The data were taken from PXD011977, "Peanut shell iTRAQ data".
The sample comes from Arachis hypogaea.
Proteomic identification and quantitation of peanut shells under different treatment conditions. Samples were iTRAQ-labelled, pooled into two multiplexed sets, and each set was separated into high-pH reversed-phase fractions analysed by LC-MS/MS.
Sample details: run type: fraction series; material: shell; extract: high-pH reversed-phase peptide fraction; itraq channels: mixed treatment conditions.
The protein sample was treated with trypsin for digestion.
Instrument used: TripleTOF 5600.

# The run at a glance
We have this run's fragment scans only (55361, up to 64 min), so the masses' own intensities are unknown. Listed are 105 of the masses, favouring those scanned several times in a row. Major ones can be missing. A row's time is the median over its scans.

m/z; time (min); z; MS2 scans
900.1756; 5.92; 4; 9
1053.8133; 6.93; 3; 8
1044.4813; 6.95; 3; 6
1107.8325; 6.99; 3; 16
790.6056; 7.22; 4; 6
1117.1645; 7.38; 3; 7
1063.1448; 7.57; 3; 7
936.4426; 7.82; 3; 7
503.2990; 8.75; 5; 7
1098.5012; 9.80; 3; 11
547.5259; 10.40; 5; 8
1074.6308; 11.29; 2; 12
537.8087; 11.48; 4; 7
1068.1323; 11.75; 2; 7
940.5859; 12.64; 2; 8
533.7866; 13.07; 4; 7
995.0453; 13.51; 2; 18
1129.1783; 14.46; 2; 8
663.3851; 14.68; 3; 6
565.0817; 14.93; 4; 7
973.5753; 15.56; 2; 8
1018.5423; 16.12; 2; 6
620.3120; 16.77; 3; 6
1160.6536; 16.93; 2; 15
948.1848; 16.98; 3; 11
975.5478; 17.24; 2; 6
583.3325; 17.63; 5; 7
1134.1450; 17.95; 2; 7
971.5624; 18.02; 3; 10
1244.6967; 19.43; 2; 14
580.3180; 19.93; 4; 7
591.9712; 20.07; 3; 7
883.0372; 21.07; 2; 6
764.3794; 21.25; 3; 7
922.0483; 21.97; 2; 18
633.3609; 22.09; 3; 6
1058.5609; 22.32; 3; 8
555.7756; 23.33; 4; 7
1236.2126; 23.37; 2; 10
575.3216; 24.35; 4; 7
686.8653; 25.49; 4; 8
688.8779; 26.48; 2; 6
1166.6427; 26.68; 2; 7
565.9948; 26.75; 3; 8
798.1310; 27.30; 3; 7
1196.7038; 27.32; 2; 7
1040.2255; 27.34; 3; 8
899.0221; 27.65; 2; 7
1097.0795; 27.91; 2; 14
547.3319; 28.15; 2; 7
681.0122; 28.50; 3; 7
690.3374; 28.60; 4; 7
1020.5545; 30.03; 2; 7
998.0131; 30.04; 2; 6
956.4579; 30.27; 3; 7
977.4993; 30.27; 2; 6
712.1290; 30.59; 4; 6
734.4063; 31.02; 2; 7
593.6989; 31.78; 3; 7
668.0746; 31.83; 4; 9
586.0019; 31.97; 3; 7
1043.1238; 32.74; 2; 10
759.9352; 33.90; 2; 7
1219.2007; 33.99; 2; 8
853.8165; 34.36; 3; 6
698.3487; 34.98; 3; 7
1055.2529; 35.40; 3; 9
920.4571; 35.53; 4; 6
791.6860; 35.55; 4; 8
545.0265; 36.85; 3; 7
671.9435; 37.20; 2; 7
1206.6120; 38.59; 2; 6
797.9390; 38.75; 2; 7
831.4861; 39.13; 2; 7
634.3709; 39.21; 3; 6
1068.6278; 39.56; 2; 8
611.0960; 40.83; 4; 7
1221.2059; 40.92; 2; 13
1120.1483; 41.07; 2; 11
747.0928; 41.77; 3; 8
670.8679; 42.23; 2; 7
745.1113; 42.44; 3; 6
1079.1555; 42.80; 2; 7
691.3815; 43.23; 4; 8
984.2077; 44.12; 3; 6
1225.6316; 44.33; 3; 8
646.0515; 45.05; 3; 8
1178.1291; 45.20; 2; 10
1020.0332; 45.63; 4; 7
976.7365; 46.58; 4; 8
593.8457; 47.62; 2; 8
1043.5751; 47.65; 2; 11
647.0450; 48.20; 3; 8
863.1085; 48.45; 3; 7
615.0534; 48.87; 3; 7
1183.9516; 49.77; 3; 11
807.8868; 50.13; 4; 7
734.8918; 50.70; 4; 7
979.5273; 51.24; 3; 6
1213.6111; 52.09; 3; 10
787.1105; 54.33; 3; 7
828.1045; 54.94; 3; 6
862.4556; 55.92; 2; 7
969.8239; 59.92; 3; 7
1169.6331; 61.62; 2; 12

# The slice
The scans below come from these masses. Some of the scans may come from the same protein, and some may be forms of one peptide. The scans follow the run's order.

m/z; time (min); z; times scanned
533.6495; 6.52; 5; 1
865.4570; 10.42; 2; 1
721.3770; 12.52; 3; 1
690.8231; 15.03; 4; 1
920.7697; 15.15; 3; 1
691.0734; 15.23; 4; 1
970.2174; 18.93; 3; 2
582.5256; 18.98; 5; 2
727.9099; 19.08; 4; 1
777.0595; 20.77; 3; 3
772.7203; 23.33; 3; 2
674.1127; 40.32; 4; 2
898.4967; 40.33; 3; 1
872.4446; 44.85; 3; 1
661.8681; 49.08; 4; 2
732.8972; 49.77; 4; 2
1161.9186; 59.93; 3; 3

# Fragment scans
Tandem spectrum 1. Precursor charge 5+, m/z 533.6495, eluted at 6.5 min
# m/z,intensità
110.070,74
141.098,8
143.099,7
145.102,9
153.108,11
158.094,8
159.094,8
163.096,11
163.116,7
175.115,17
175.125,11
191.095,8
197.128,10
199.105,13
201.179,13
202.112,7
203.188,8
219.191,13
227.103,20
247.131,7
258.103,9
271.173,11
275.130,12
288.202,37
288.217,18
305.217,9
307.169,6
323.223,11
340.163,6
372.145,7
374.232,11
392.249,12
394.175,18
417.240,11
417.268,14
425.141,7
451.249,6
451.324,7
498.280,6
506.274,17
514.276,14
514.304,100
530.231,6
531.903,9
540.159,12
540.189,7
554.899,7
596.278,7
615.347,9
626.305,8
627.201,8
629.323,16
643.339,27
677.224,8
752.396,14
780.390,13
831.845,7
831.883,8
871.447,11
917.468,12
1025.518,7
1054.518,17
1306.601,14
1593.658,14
Peptide call: (+304.21)-SNHHHHHDGDDSIEIDPELR 0.99
Interpreted peaks:
- y1+, 175.115
- y2+, 288.202
- y3+, 417.240
- y4+, 514.304
- y5+, 629.323
- y7+, 871.447
- b1+, 392.249
- b3+, 643.339
- b4+, 780.390
- b5+, 917.468
- b6+, 1054.518
- b8+, 1306.601
- b11+, 1593.658
- b11+++, 531.903
- y1-NH3+, 158.094
- y2-NH3+, 271.173
- b3-NH3+, 626.305
- b12-H2O++, 831.845
- a3+, 615.347
- PE-CO internal, 199.105
- PE internal, 227.103
- HDGD internal, 425.141
- imm. H, 110.070

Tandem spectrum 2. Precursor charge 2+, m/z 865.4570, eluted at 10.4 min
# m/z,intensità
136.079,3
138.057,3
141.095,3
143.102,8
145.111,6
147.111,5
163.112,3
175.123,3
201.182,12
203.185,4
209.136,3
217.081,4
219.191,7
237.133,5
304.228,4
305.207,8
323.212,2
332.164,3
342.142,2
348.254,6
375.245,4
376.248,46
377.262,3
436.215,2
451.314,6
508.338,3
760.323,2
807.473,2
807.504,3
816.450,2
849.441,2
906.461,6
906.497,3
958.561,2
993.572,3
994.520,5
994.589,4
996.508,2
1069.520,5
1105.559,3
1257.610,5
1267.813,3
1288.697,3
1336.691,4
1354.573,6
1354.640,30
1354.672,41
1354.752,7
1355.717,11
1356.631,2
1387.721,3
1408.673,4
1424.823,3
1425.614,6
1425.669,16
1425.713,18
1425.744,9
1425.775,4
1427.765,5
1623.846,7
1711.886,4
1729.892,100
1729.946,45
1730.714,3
Peptide call: (+304.21)-APSTYGGGLSVSSSR 0.90
Interpreted peaks:
- y4+, 436.215
- y9+, 849.441
- y10+, 906.461
- y11+, 1069.520
- y13+, 1257.610
- y14+, 1354.672
- b1+, 376.248
- a1+, 348.254
- precursor+, 1729.892

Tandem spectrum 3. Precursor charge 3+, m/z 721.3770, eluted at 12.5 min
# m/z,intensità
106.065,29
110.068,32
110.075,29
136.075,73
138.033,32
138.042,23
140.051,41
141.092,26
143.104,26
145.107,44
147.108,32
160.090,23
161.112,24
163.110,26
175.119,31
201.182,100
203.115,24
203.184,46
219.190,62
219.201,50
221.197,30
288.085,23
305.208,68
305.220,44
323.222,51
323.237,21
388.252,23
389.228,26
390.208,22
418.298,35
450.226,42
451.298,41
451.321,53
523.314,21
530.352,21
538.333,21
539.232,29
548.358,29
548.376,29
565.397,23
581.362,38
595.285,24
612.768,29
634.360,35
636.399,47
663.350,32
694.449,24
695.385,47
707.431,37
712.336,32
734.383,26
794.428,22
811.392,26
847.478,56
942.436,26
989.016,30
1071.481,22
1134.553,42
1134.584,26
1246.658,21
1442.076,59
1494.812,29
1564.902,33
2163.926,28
Peptide call: (+304.21)-QETAIN(+0.98)GDYAVEDK(+304.21) 0.60
Interpreted peaks:
- y1+, 451.321
- y3+, 695.385
- b5+, 847.478
- b8+, 1134.553
- imm. Y, 136.075

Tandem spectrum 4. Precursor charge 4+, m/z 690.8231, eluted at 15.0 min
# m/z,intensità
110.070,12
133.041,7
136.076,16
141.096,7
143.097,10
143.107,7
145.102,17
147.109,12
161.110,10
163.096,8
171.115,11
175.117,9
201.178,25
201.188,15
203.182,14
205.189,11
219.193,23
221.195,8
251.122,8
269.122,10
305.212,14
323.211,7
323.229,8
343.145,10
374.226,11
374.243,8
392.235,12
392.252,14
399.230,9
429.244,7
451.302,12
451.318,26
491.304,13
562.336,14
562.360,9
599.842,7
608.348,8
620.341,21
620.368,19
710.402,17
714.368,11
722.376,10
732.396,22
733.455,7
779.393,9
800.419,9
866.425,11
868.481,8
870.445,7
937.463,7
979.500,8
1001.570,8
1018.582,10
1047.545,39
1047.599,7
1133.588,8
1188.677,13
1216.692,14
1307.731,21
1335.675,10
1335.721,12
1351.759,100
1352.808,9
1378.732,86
Peptide call: (+304.21)-SVAC(+57.02)GSAQC(+57.02)SLFGSSSC(+57.02)SGDK(+304.21) 0.90
Interpreted peaks:
- y1+, 451.318
- y4+, 710.402
- y5+, 870.445
- b1+, 392.252
- b2+, 491.304
- b3+, 562.360
- b4+, 722.376
- b5+, 779.393
- b6+, 866.425
- b7+, 937.463
- imm. C(cam), 133.041
- whole tag, 305.212

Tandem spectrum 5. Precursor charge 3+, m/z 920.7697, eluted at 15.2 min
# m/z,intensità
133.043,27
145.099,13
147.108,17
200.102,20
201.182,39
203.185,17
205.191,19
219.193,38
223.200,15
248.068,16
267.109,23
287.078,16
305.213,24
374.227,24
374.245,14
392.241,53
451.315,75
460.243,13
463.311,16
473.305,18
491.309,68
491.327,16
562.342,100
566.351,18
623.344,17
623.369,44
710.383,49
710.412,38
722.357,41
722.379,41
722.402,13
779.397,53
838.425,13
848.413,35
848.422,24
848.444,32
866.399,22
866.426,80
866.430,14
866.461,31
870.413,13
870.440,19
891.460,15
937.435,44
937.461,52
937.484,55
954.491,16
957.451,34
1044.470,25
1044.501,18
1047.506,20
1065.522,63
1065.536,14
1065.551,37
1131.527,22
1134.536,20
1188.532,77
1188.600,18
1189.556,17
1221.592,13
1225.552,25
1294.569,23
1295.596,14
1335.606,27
The same neutral mass as scan 4, in a different charge state and at about the same time. The peaks in common include scan 4's b2+, b4+, b5+, b6+, b7+, y1+, y4+ and y5+.
Peptide call: (+304.21)-SVAC(+57.02)GSAQC(+57.02)SLFGSSSC(+57.02)SGDK(+304.21) 0.99
Interpreted peaks:
- y1+, 451.315
- y2+, 566.351
- y3+, 623.369
- y4+, 710.412
- y5+, 870.440
- y6+, 957.451
- y7+, 1044.501
- y8+, 1131.527
- y9+, 1188.532
- y10+, 1335.606
- b1+, 392.241
- b2+, 491.309
- b3+, 562.342
- b4+, 722.379
- b5+, 779.397
- b6+, 866.430
- b7+, 937.461
- b8+, 1065.536
- b9+, 1225.552
- b2-H2O+, 473.305
- b6-H2O+, 848.422
- b8-H2O+, 1047.506
- b10-H2O+, 1294.569
- a2+, 463.311
- AQ internal, 200.102
- C(+57.02)S internal, 248.068
- imm. C(cam), 133.043
- whole tag, 305.213

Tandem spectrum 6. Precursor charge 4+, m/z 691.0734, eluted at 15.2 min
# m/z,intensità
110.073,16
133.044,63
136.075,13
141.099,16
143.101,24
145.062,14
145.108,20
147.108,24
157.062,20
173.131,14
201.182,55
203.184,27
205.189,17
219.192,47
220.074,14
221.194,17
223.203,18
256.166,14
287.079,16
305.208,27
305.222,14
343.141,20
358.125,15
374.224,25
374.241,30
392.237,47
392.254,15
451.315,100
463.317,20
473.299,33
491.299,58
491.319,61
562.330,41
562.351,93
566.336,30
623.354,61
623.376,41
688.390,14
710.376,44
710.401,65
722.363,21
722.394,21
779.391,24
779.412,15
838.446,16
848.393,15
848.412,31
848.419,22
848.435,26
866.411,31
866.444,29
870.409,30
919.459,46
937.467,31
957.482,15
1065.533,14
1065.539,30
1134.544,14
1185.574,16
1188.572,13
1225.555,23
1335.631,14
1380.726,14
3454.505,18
Peptide call: (+304.21)-SVAC(+57.02)GSAQC(+57.02)SLFGSSSC(+57.02)SGDK(+304.21) isolated at M+1 0.99
Interpreted peaks:
- y1+, 451.315
- y2+, 566.336
- y3+, 623.376
- y4+, 710.401
- y10+, 1335.631
- y13++, 848.393
- b1+, 392.237
- b2+, 491.319
- b3+, 562.351
- b4+, 722.394
- b5+, 779.412
- b6+, 866.444
- b7+, 937.467
- b8+, 1065.533
- b9+, 1225.555
- b2-H2O+, 473.299
- b6-H2O+, 848.419
- b7-H2O+, 919.459
- a2+, 463.317
- a6+, 838.446
- imm. C(cam), 133.044

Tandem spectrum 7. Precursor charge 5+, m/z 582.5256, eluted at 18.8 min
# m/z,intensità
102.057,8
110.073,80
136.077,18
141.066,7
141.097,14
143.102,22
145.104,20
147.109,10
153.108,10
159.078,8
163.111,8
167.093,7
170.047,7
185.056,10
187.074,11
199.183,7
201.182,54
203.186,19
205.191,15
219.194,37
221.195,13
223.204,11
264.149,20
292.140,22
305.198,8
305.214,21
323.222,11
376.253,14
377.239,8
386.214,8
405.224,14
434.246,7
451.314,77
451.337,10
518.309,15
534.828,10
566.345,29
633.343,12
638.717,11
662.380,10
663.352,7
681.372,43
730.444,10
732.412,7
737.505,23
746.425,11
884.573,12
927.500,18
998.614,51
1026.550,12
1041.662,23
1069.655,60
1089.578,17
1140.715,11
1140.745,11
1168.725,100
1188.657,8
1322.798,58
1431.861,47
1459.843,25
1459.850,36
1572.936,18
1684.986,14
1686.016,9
Peptide call: (+304.21)-K(+304.21)FNAVPGHILIDQGEDDK(+304.21) 0.99
Interpreted peaks:
- y1+, 451.314
- y2+, 566.345
- y3+, 681.372
- b1+, 737.505
- b2+, 884.573
- b3+, 998.614
- b4+, 1069.655
- b5+, 1168.725
- b7+, 1322.798
- b8+, 1459.850
- b8++, 730.444
- b9+, 1572.936
- b10+, 1686.016
- b12+++, 638.717
- y3-H2O+, 663.352
- a4+, 1041.662
- a8+, 1431.861
- PGH internal, 292.140
- PGHI internal, 405.224
- imm. H, 110.073
- whole tag, 305.214

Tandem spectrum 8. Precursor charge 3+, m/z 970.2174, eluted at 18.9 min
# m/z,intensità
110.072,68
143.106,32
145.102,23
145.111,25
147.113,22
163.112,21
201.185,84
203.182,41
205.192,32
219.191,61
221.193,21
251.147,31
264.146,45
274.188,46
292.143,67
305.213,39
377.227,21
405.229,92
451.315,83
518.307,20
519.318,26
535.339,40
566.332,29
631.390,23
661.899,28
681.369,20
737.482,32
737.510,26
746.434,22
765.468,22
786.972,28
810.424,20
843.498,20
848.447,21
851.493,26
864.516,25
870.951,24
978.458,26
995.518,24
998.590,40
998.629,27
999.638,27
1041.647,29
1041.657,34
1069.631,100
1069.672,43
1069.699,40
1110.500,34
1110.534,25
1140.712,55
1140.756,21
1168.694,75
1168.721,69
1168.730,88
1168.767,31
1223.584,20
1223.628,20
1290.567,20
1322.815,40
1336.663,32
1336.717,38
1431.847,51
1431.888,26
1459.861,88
The same neutral mass as scan 7, in a different charge state and at about the same time. Recurring here: scan 7's b1+, b3+, b4+, b5+, b7+, b8+, y1+ and y3+.
Peptide call: (+304.21)-K(+304.21)FNAVPGHILIDQGEDDK(+304.21) 0.99
Interpreted peaks:
- y1+, 451.315
- y3+, 681.369
- y4+, 810.424
- y7+, 1110.534
- y8+, 1223.584
- y13++, 870.951
- b1+, 737.510
- b3+, 998.629
- b4+, 1069.672
- b4++, 535.339
- b5+, 1168.730
- b7+, 1322.815
- b7++, 661.899
- b8+, 1459.861
- b9++, 786.972
- y6-NH3+, 978.458
- PGHIL internal, 518.307
- PGHILI internal, 631.390
- imm. H, 110.072
- whole tag, 305.213
- b3+ isotope, 999.638

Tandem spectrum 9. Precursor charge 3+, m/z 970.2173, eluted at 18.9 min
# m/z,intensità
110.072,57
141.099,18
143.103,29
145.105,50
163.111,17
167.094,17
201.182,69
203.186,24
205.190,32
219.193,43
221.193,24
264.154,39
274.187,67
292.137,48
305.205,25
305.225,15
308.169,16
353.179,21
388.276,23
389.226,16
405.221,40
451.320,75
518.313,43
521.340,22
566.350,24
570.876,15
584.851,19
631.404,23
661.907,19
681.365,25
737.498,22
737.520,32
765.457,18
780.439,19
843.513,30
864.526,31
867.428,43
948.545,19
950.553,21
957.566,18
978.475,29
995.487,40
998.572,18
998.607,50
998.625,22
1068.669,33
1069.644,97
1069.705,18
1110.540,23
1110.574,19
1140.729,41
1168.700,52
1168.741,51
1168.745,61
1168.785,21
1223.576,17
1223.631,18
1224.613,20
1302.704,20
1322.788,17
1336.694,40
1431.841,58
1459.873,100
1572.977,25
The same precursor as scan 8 and at about the same time. Recurring here: that scan's b3+, b5+, b7+, b7++, b8+, y1+, y3+ and y7+.
Peptide call: (+304.21)-K(+304.21)FNAVPGHILIDQGEDDK(+304.21) 0.99
Interpreted peaks:
- y1+, 451.320
- y2+, 566.350
- y3+, 681.365
- y5+, 867.428
- y6+, 995.487
- y7+, 1110.540
- y9+, 1336.694
- b1+, 737.520
- b3+, 998.625
- b4+, 1069.644
- b5+, 1168.741
- b7+, 1322.788
- b7++, 661.907
- b8+, 1459.873
- b9+, 1572.977
- b10++, 843.513
- b12++, 957.566
- y6-NH3+, 978.475
- PGHIL internal, 518.313
- imm. H, 110.072

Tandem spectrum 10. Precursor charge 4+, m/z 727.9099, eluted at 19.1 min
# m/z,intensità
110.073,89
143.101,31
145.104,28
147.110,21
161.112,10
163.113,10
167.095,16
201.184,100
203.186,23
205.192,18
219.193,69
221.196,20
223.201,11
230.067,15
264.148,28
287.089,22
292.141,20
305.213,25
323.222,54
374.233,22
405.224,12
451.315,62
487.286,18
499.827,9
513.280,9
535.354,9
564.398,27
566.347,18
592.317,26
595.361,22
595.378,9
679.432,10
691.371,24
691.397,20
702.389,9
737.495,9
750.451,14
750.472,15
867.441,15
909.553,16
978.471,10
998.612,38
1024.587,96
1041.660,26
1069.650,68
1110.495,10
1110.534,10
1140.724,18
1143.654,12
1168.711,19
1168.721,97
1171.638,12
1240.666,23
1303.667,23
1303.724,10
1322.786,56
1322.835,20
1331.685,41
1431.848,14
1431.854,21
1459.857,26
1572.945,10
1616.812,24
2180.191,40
The same neutral mass as scan 7, at another charge and at about the same time. Recurring here: scan 7's b3+, b4+, b5+, b7+, b8+, b9+, y1+ and y2+.
Peptide call: (+304.21)-K(+304.21)FNAVPGHILIDQGEDDK(+304.21) 0.99
Interpreted peaks:
- y1+, 451.315
- y2+, 566.347
- y5+, 867.441
- y7+, 1110.534
- b1+, 737.495
- b3+, 998.612
- b4+, 1069.650
- b5+, 1168.721
- b7+, 1322.786
- b8+, 1459.857
- b8+++, 487.286
- b9+, 1572.945
- y6-NH3+, 978.471
- a4+, 1041.660
- a5+, 1140.724
- a8+, 1431.854
- PGH internal, 292.141
- PGHI internal, 405.224
- imm. H, 110.073
- whole tag, 305.213

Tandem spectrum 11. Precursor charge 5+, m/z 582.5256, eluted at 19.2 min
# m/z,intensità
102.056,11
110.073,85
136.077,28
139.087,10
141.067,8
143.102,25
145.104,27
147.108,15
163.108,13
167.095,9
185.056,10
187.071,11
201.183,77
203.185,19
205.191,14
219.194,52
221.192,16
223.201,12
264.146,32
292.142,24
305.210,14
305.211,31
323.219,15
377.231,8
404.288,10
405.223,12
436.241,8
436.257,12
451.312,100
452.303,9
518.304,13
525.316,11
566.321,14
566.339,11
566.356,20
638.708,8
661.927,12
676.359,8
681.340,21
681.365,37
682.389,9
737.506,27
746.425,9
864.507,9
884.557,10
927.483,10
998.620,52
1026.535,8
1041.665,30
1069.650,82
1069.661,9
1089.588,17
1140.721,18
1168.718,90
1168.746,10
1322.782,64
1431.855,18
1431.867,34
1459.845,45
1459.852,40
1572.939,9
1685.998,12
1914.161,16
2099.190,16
Same precursor as scan 7 and at about the same time. The peaks in common include that scan's b7+, b8+, b9+, b10+, b12+++, y1+, y2+ and y3+.
Peptide call: (+304.21)-K(+304.21)FNAVPGHILIDQGEDDK(+304.21) 0.99
Interpreted peaks:
- y1+, 451.312
- y2+, 566.339
- y3+, 681.365
- b1+, 737.506
- b2+, 884.557
- b3+, 998.620
- b4+, 1069.661
- b5+, 1168.718
- b7+, 1322.782
- b8+, 1459.852
- b9+, 1572.939
- b10+, 1685.998
- b12+, 1914.161
- b12+++, 638.708
- b14+, 2099.190
- a5+, 1140.721
- a8+, 1431.855
- PGHI internal, 405.223
- PGHIL internal, 518.304
- imm. H, 110.073
- whole tag, 305.210

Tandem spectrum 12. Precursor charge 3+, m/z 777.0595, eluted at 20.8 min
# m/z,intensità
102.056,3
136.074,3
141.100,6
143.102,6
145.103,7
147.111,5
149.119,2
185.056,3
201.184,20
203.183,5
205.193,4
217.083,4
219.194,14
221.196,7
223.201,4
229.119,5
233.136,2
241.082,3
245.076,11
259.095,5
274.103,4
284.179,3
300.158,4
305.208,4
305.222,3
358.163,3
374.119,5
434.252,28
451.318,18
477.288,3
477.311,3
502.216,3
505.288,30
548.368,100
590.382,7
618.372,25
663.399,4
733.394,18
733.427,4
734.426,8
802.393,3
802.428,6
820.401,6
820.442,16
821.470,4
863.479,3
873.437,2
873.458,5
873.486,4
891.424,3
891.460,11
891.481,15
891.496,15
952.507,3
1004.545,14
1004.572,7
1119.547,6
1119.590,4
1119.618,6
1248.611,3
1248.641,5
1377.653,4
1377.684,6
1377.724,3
Peptide call: no reliable match

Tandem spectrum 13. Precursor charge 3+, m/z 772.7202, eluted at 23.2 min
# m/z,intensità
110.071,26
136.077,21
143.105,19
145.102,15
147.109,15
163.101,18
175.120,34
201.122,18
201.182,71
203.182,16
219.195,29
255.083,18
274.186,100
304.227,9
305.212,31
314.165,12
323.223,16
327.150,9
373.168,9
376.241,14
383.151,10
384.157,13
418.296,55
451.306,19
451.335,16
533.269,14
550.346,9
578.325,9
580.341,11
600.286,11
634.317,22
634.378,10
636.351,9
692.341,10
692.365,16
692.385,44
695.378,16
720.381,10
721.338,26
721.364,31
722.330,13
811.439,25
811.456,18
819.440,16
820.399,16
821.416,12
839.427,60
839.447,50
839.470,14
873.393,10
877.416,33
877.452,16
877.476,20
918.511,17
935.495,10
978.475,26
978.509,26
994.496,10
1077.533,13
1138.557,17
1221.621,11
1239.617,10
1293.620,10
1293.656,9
Peptide call: (+304.21)-LC(+57.02)GGFPSN(+0.98)TVTGVSTSGDVR 0.95
Interpreted peaks:
- y1+, 175.120
- y2+, 274.186
- y5+, 533.269
- y6+, 634.317
- y7+, 721.338
- y9+, 877.452
- y10+, 978.475
- y11+, 1077.533
- y13+, 1293.620
- b1+, 418.296
- b2+, 578.325
- b4+, 692.365
- b5+, 839.447
- b8+, 1138.557
- b9+, 1239.617
- b5-H2O+, 821.416
- a5+, 811.439
- whole tag, 305.212

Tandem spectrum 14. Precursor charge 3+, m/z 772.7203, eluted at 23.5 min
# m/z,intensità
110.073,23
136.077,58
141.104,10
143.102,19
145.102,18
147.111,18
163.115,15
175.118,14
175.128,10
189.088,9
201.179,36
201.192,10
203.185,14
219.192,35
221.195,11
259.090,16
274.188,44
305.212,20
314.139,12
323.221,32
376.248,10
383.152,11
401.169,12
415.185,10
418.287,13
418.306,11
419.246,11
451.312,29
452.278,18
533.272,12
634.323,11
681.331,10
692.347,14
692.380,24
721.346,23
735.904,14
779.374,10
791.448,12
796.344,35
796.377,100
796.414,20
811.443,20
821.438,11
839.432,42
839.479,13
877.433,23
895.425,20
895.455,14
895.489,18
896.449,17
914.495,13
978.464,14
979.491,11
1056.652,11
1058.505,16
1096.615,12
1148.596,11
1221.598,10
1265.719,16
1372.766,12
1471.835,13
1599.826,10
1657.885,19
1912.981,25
Peptide call: (+304.21)-LC(+57.02)GGFPSN(+0.98)TVTGVSTSGDVR 0.45; alternatively (+304.21)-LC(+57.02)GGFPSNTVTGVSTSGDVR isolated at M+1 0.40
Either deamidation, or the instrument picked a heavier isotope.
Interpreted peaks under the best match:
- y1+, 175.118
- y2+, 274.188
- y5+, 533.272
- y6+, 634.323
- y7+, 721.346
- y9+, 877.433
- b4+, 692.380
- b5+, 839.432
- b5-H2O+, 821.438
- b9-H2O+, 1221.598
- a5+, 811.443
- whole tag, 305.212

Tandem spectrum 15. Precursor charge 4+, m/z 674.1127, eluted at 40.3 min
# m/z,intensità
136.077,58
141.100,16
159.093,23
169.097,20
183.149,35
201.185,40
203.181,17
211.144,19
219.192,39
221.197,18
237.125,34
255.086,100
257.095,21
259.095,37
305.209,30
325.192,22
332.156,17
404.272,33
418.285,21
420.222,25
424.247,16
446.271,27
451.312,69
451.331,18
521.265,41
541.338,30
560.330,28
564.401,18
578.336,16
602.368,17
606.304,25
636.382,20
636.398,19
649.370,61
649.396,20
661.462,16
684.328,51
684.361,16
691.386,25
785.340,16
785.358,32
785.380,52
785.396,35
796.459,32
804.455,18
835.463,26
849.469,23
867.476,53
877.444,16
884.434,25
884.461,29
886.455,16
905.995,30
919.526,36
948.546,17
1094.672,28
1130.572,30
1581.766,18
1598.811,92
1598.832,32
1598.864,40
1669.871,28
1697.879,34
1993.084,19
Peptide call: (+304.21)-SVSAFAPIVNPINC(+57.02)PWGQK(+304.21) 0.90
Interpreted peaks:
- y1+, 451.312
- y3+, 636.398
- y5+, 919.526
- b3+, 578.336
- b4+, 649.370
- b5+, 796.459
- b6+, 867.476
- y4-H2O+, 804.455
- b3-H2O+, 560.330
- b6-H2O+, 849.469
- imm. W, 159.093
- whole tag, 305.209

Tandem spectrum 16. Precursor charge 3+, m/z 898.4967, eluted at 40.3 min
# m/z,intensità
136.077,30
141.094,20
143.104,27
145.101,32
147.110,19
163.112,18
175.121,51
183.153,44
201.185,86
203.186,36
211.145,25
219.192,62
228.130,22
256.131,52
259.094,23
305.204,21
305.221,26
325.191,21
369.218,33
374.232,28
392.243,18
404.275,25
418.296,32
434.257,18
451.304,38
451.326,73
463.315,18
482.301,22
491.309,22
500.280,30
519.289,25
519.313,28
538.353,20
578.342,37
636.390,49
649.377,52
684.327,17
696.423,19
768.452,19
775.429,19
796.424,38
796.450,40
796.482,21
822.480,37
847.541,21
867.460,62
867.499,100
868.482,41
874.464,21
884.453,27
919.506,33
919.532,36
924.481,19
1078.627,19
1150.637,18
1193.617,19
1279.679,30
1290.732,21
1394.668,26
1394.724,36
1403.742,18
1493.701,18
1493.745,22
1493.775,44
The same neutral mass as scan 15, at another charge and at about the same time. The peaks in common include that scan's b3+, b4+, b5+, y3+ and y5+.
Peptide call: (+304.21)-SVSAFAPIVNPINC(+57.02)PWGQK(+304.21) 0.99
Interpreted peaks:
- y1+, 451.326
- y3+, 636.390
- y4+, 822.480
- y5+, 919.532
- y7+, 1193.617
- y9+, 1403.742
- b1+, 392.243
- b2+, 491.309
- b3+, 578.342
- b4+, 649.377
- b5+, 796.450
- b6+, 867.499
- b10+, 1290.732
- a2+, 463.315
- a5+, 768.452

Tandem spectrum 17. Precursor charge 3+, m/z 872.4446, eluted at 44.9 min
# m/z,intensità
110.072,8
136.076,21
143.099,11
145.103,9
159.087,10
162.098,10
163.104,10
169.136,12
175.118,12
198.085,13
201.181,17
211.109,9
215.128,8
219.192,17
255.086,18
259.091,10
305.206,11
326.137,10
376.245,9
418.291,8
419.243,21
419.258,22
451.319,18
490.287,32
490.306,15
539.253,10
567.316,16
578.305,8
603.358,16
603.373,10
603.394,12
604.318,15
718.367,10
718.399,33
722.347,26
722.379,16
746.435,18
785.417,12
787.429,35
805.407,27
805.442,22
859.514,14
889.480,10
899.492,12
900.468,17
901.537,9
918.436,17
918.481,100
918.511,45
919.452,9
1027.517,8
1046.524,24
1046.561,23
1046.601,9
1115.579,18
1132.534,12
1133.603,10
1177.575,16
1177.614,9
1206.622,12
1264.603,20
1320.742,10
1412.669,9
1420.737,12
Peptide call: (+304.21)-NALDSLQSAFSMQPVGSQFQR 0.99
Interpreted peaks:
- y1+, 175.118
- y4+, 578.305
- y6+, 722.347
- y8+, 918.481
- y9+, 1046.524
- y10+, 1177.575
- y11+, 1264.603
- b1+, 419.258
- b2+, 490.287
- b3+, 603.373
- b4+, 718.399
- b5+, 805.442
- b6+, 918.511
- b7+, 1046.561
- b8+, 1133.603
- y8-H2O+, 900.468
- b5-H2O+, 787.429
- b8-H2O+, 1115.579
- b11-H2O+, 1420.737

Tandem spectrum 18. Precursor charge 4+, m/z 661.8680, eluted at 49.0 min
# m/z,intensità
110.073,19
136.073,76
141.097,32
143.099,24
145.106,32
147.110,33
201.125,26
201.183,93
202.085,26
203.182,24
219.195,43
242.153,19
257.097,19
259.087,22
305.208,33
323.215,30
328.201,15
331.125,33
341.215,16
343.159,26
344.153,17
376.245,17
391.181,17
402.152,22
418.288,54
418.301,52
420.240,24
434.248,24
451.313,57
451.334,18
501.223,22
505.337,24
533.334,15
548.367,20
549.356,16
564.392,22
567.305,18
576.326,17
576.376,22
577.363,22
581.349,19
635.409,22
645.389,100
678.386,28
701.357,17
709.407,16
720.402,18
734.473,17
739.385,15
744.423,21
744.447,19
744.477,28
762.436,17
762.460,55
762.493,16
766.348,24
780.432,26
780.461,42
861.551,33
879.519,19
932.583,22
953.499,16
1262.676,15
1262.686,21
Peptide call: (+304.21)-ISASVVASNEVIQYVAEEK(+304.21) 0.99
Interpreted peaks:
- y1+, 451.313
- y3+, 709.407
- y4+, 780.432
- y5+, 879.519
- b1+, 418.301
- b2+, 505.337
- b3+, 576.376
- b5+, 762.460
- b6+, 861.551
- b7+, 932.583
- b10+, 1262.686
- y4-H2O+, 762.436
- b4-H2O+, 645.389
- b5-H2O+, 744.447
- a3+, 548.367
- imm. Y, 136.073

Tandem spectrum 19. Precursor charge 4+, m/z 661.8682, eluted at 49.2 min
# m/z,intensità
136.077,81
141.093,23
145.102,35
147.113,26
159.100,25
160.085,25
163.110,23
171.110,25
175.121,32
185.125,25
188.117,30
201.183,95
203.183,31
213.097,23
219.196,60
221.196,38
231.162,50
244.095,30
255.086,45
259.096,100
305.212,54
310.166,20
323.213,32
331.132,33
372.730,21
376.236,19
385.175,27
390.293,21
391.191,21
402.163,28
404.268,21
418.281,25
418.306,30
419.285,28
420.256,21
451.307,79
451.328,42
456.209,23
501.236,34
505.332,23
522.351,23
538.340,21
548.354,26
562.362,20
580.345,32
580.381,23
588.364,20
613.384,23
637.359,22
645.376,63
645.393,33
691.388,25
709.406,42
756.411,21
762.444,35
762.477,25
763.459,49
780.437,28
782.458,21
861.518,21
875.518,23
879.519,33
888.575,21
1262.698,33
The same precursor as scan 18 and at about the same time. The peaks in common include that scan's b2+, b5+, b10+, y3+, y4+ and y5+.
Peptide call: (+304.21)-ISASVVASNEVIQYVAEEK(+304.21) 0.90
Interpreted peaks:
- y3+, 709.406
- y4+, 780.437
- y5+, 879.519
- y10++, 756.411
- b2+, 505.332
- b5+, 762.477
- b6+, 861.518
- b10+, 1262.698
- y3-H2O+, 691.388
- y4-H2O+, 762.444
- b4-H2O+, 645.393
- imm. Y, 136.077
- whole tag, 305.212

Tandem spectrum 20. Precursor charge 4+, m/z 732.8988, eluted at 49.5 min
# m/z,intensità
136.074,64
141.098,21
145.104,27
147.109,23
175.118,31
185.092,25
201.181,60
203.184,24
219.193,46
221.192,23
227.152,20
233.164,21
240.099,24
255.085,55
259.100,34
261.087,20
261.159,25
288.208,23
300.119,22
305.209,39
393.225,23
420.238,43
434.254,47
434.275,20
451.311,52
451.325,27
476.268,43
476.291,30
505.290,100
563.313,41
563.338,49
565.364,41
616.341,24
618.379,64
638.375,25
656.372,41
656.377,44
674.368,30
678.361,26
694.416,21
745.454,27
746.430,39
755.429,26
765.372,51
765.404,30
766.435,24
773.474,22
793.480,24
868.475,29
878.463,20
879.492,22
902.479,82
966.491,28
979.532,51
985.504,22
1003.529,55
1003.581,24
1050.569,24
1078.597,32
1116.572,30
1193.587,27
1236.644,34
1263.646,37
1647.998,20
Peptide call: no peptide assigned

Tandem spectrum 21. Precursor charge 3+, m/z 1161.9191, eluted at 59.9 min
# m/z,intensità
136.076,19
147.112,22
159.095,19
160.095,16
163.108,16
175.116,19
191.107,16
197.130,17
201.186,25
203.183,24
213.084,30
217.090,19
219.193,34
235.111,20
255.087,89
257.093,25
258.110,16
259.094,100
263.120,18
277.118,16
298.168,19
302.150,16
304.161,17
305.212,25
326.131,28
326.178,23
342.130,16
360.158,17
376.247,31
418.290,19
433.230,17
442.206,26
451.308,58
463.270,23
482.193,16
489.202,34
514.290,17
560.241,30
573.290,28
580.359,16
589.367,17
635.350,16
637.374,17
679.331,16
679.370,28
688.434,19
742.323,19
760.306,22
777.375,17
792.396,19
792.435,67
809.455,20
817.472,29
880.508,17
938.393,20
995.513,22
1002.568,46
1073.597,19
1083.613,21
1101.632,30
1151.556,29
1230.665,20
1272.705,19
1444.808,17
Peptide call: (+304.21)-GLNVEGEADSWDFGVGAGFYLNATQEK(+304.21) isolated at M+1 0.45; alternatively (+304.21)-GLNVEGEADSWDFGVGAGFYLN(+0.98)ATQEK(+304.21) 0.10
Either deamidation, or the instrument picked a heavier isotope.
Interpreted peaks under the best match:
- y2+, 580.359
- y4+, 809.455
- y5+, 880.508
- b3+, 589.367
- b4+, 688.434
- b5+, 817.472
- y4-NH3+, 792.435
- imm. Y, 136.076
- whole tag, 305.212

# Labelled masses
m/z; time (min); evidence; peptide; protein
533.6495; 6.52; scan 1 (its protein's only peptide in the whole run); (+304.21)-SNHHHHHDGDDSIEIDPELR; Uncharacterized protein (A0A445EIS4) (rests on one peptide)
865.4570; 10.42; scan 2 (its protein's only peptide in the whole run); (+304.21)-APSTYGGGLSVSSSR; KRT14 of Homo sapiens (or a close relative), a contaminant (rests on one peptide)
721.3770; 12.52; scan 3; (+304.21)-QETAIN(+0.98)GDYAVEDK(+304.21) (uncertain); Uncharacterized protein (A0A445BRQ3), if the peptide is right
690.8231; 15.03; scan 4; (+304.21)-SVAC(+57.02)GSAQC(+57.02)SLFGSSSC(+57.02)SGDK(+304.21); Basic 7S globulin (A0A444XQ96)
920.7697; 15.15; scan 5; (+304.21)-SVAC(+57.02)GSAQC(+57.02)SLFGSSSC(+57.02)SGDK(+304.21); Basic 7S globulin (A0A444XQ96)
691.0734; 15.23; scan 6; (+304.21)-SVAC(+57.02)GSAQC(+57.02)SLFGSSSC(+57.02)SGDK(+304.21) isolated at M+1; Basic 7S globulin (A0A444XQ96)
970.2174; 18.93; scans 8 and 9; (+304.21)-K(+304.21)FNAVPGHILIDQGEDDK(+304.21); S-formylglutathione hydrolase (A0A445CLS5)
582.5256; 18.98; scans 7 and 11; (+304.21)-K(+304.21)FNAVPGHILIDQGEDDK(+304.21); S-formylglutathione hydrolase (A0A445CLS5)
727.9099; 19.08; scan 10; (+304.21)-K(+304.21)FNAVPGHILIDQGEDDK(+304.21); S-formylglutathione hydrolase (A0A445CLS5)
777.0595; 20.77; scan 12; no label; -
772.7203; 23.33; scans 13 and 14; (+304.21)-LC(+57.02)GGFPSN(+0.98)TVTGVSTSGDVR; a variant or close relative of Basic 7S globulin (A0A444XQ96)
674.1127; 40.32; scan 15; (+304.21)-SVSAFAPIVNPINC(+57.02)PWGQK(+304.21); S-formylglutathione hydrolase (A0A445CLS5)
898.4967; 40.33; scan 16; (+304.21)-SVSAFAPIVNPINC(+57.02)PWGQK(+304.21); S-formylglutathione hydrolase (A0A445CLS5)
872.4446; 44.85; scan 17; (+304.21)-NALDSLQSAFSMQPVGSQFQR; Uncharacterized protein (A0A445BRQ3)
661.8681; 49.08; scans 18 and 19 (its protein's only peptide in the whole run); (+304.21)-ISASVVASNEVIQYVAEEK(+304.21); valine--tRNA ligase (A0A444YQZ8) (rests on one peptide)
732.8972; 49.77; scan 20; no label; -
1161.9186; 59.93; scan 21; (+304.21)-GLNVEGEADSWDFGVGAGFYLNATQEK(+304.21) isolated at M+1 (only a guess); S-formylglutathione hydrolase (A0A445CLS5), if the peptide is right

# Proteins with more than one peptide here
- Scans 4, 5, 6, 13 and 14: 2 peptides of Basic 7S globulin (Ahy_B09g097769, A0A444XQ96) or of its close relatives.
- Scans 7, 8, 9, 10, 11, 15 and 16: 2 peptides of S-formylglutathione hydrolase (Ahy_A06g026813, A0A445CLS5). These scans cover residues 173-191 and 215-232 of its 287 residues. Scan 21 may belong here too.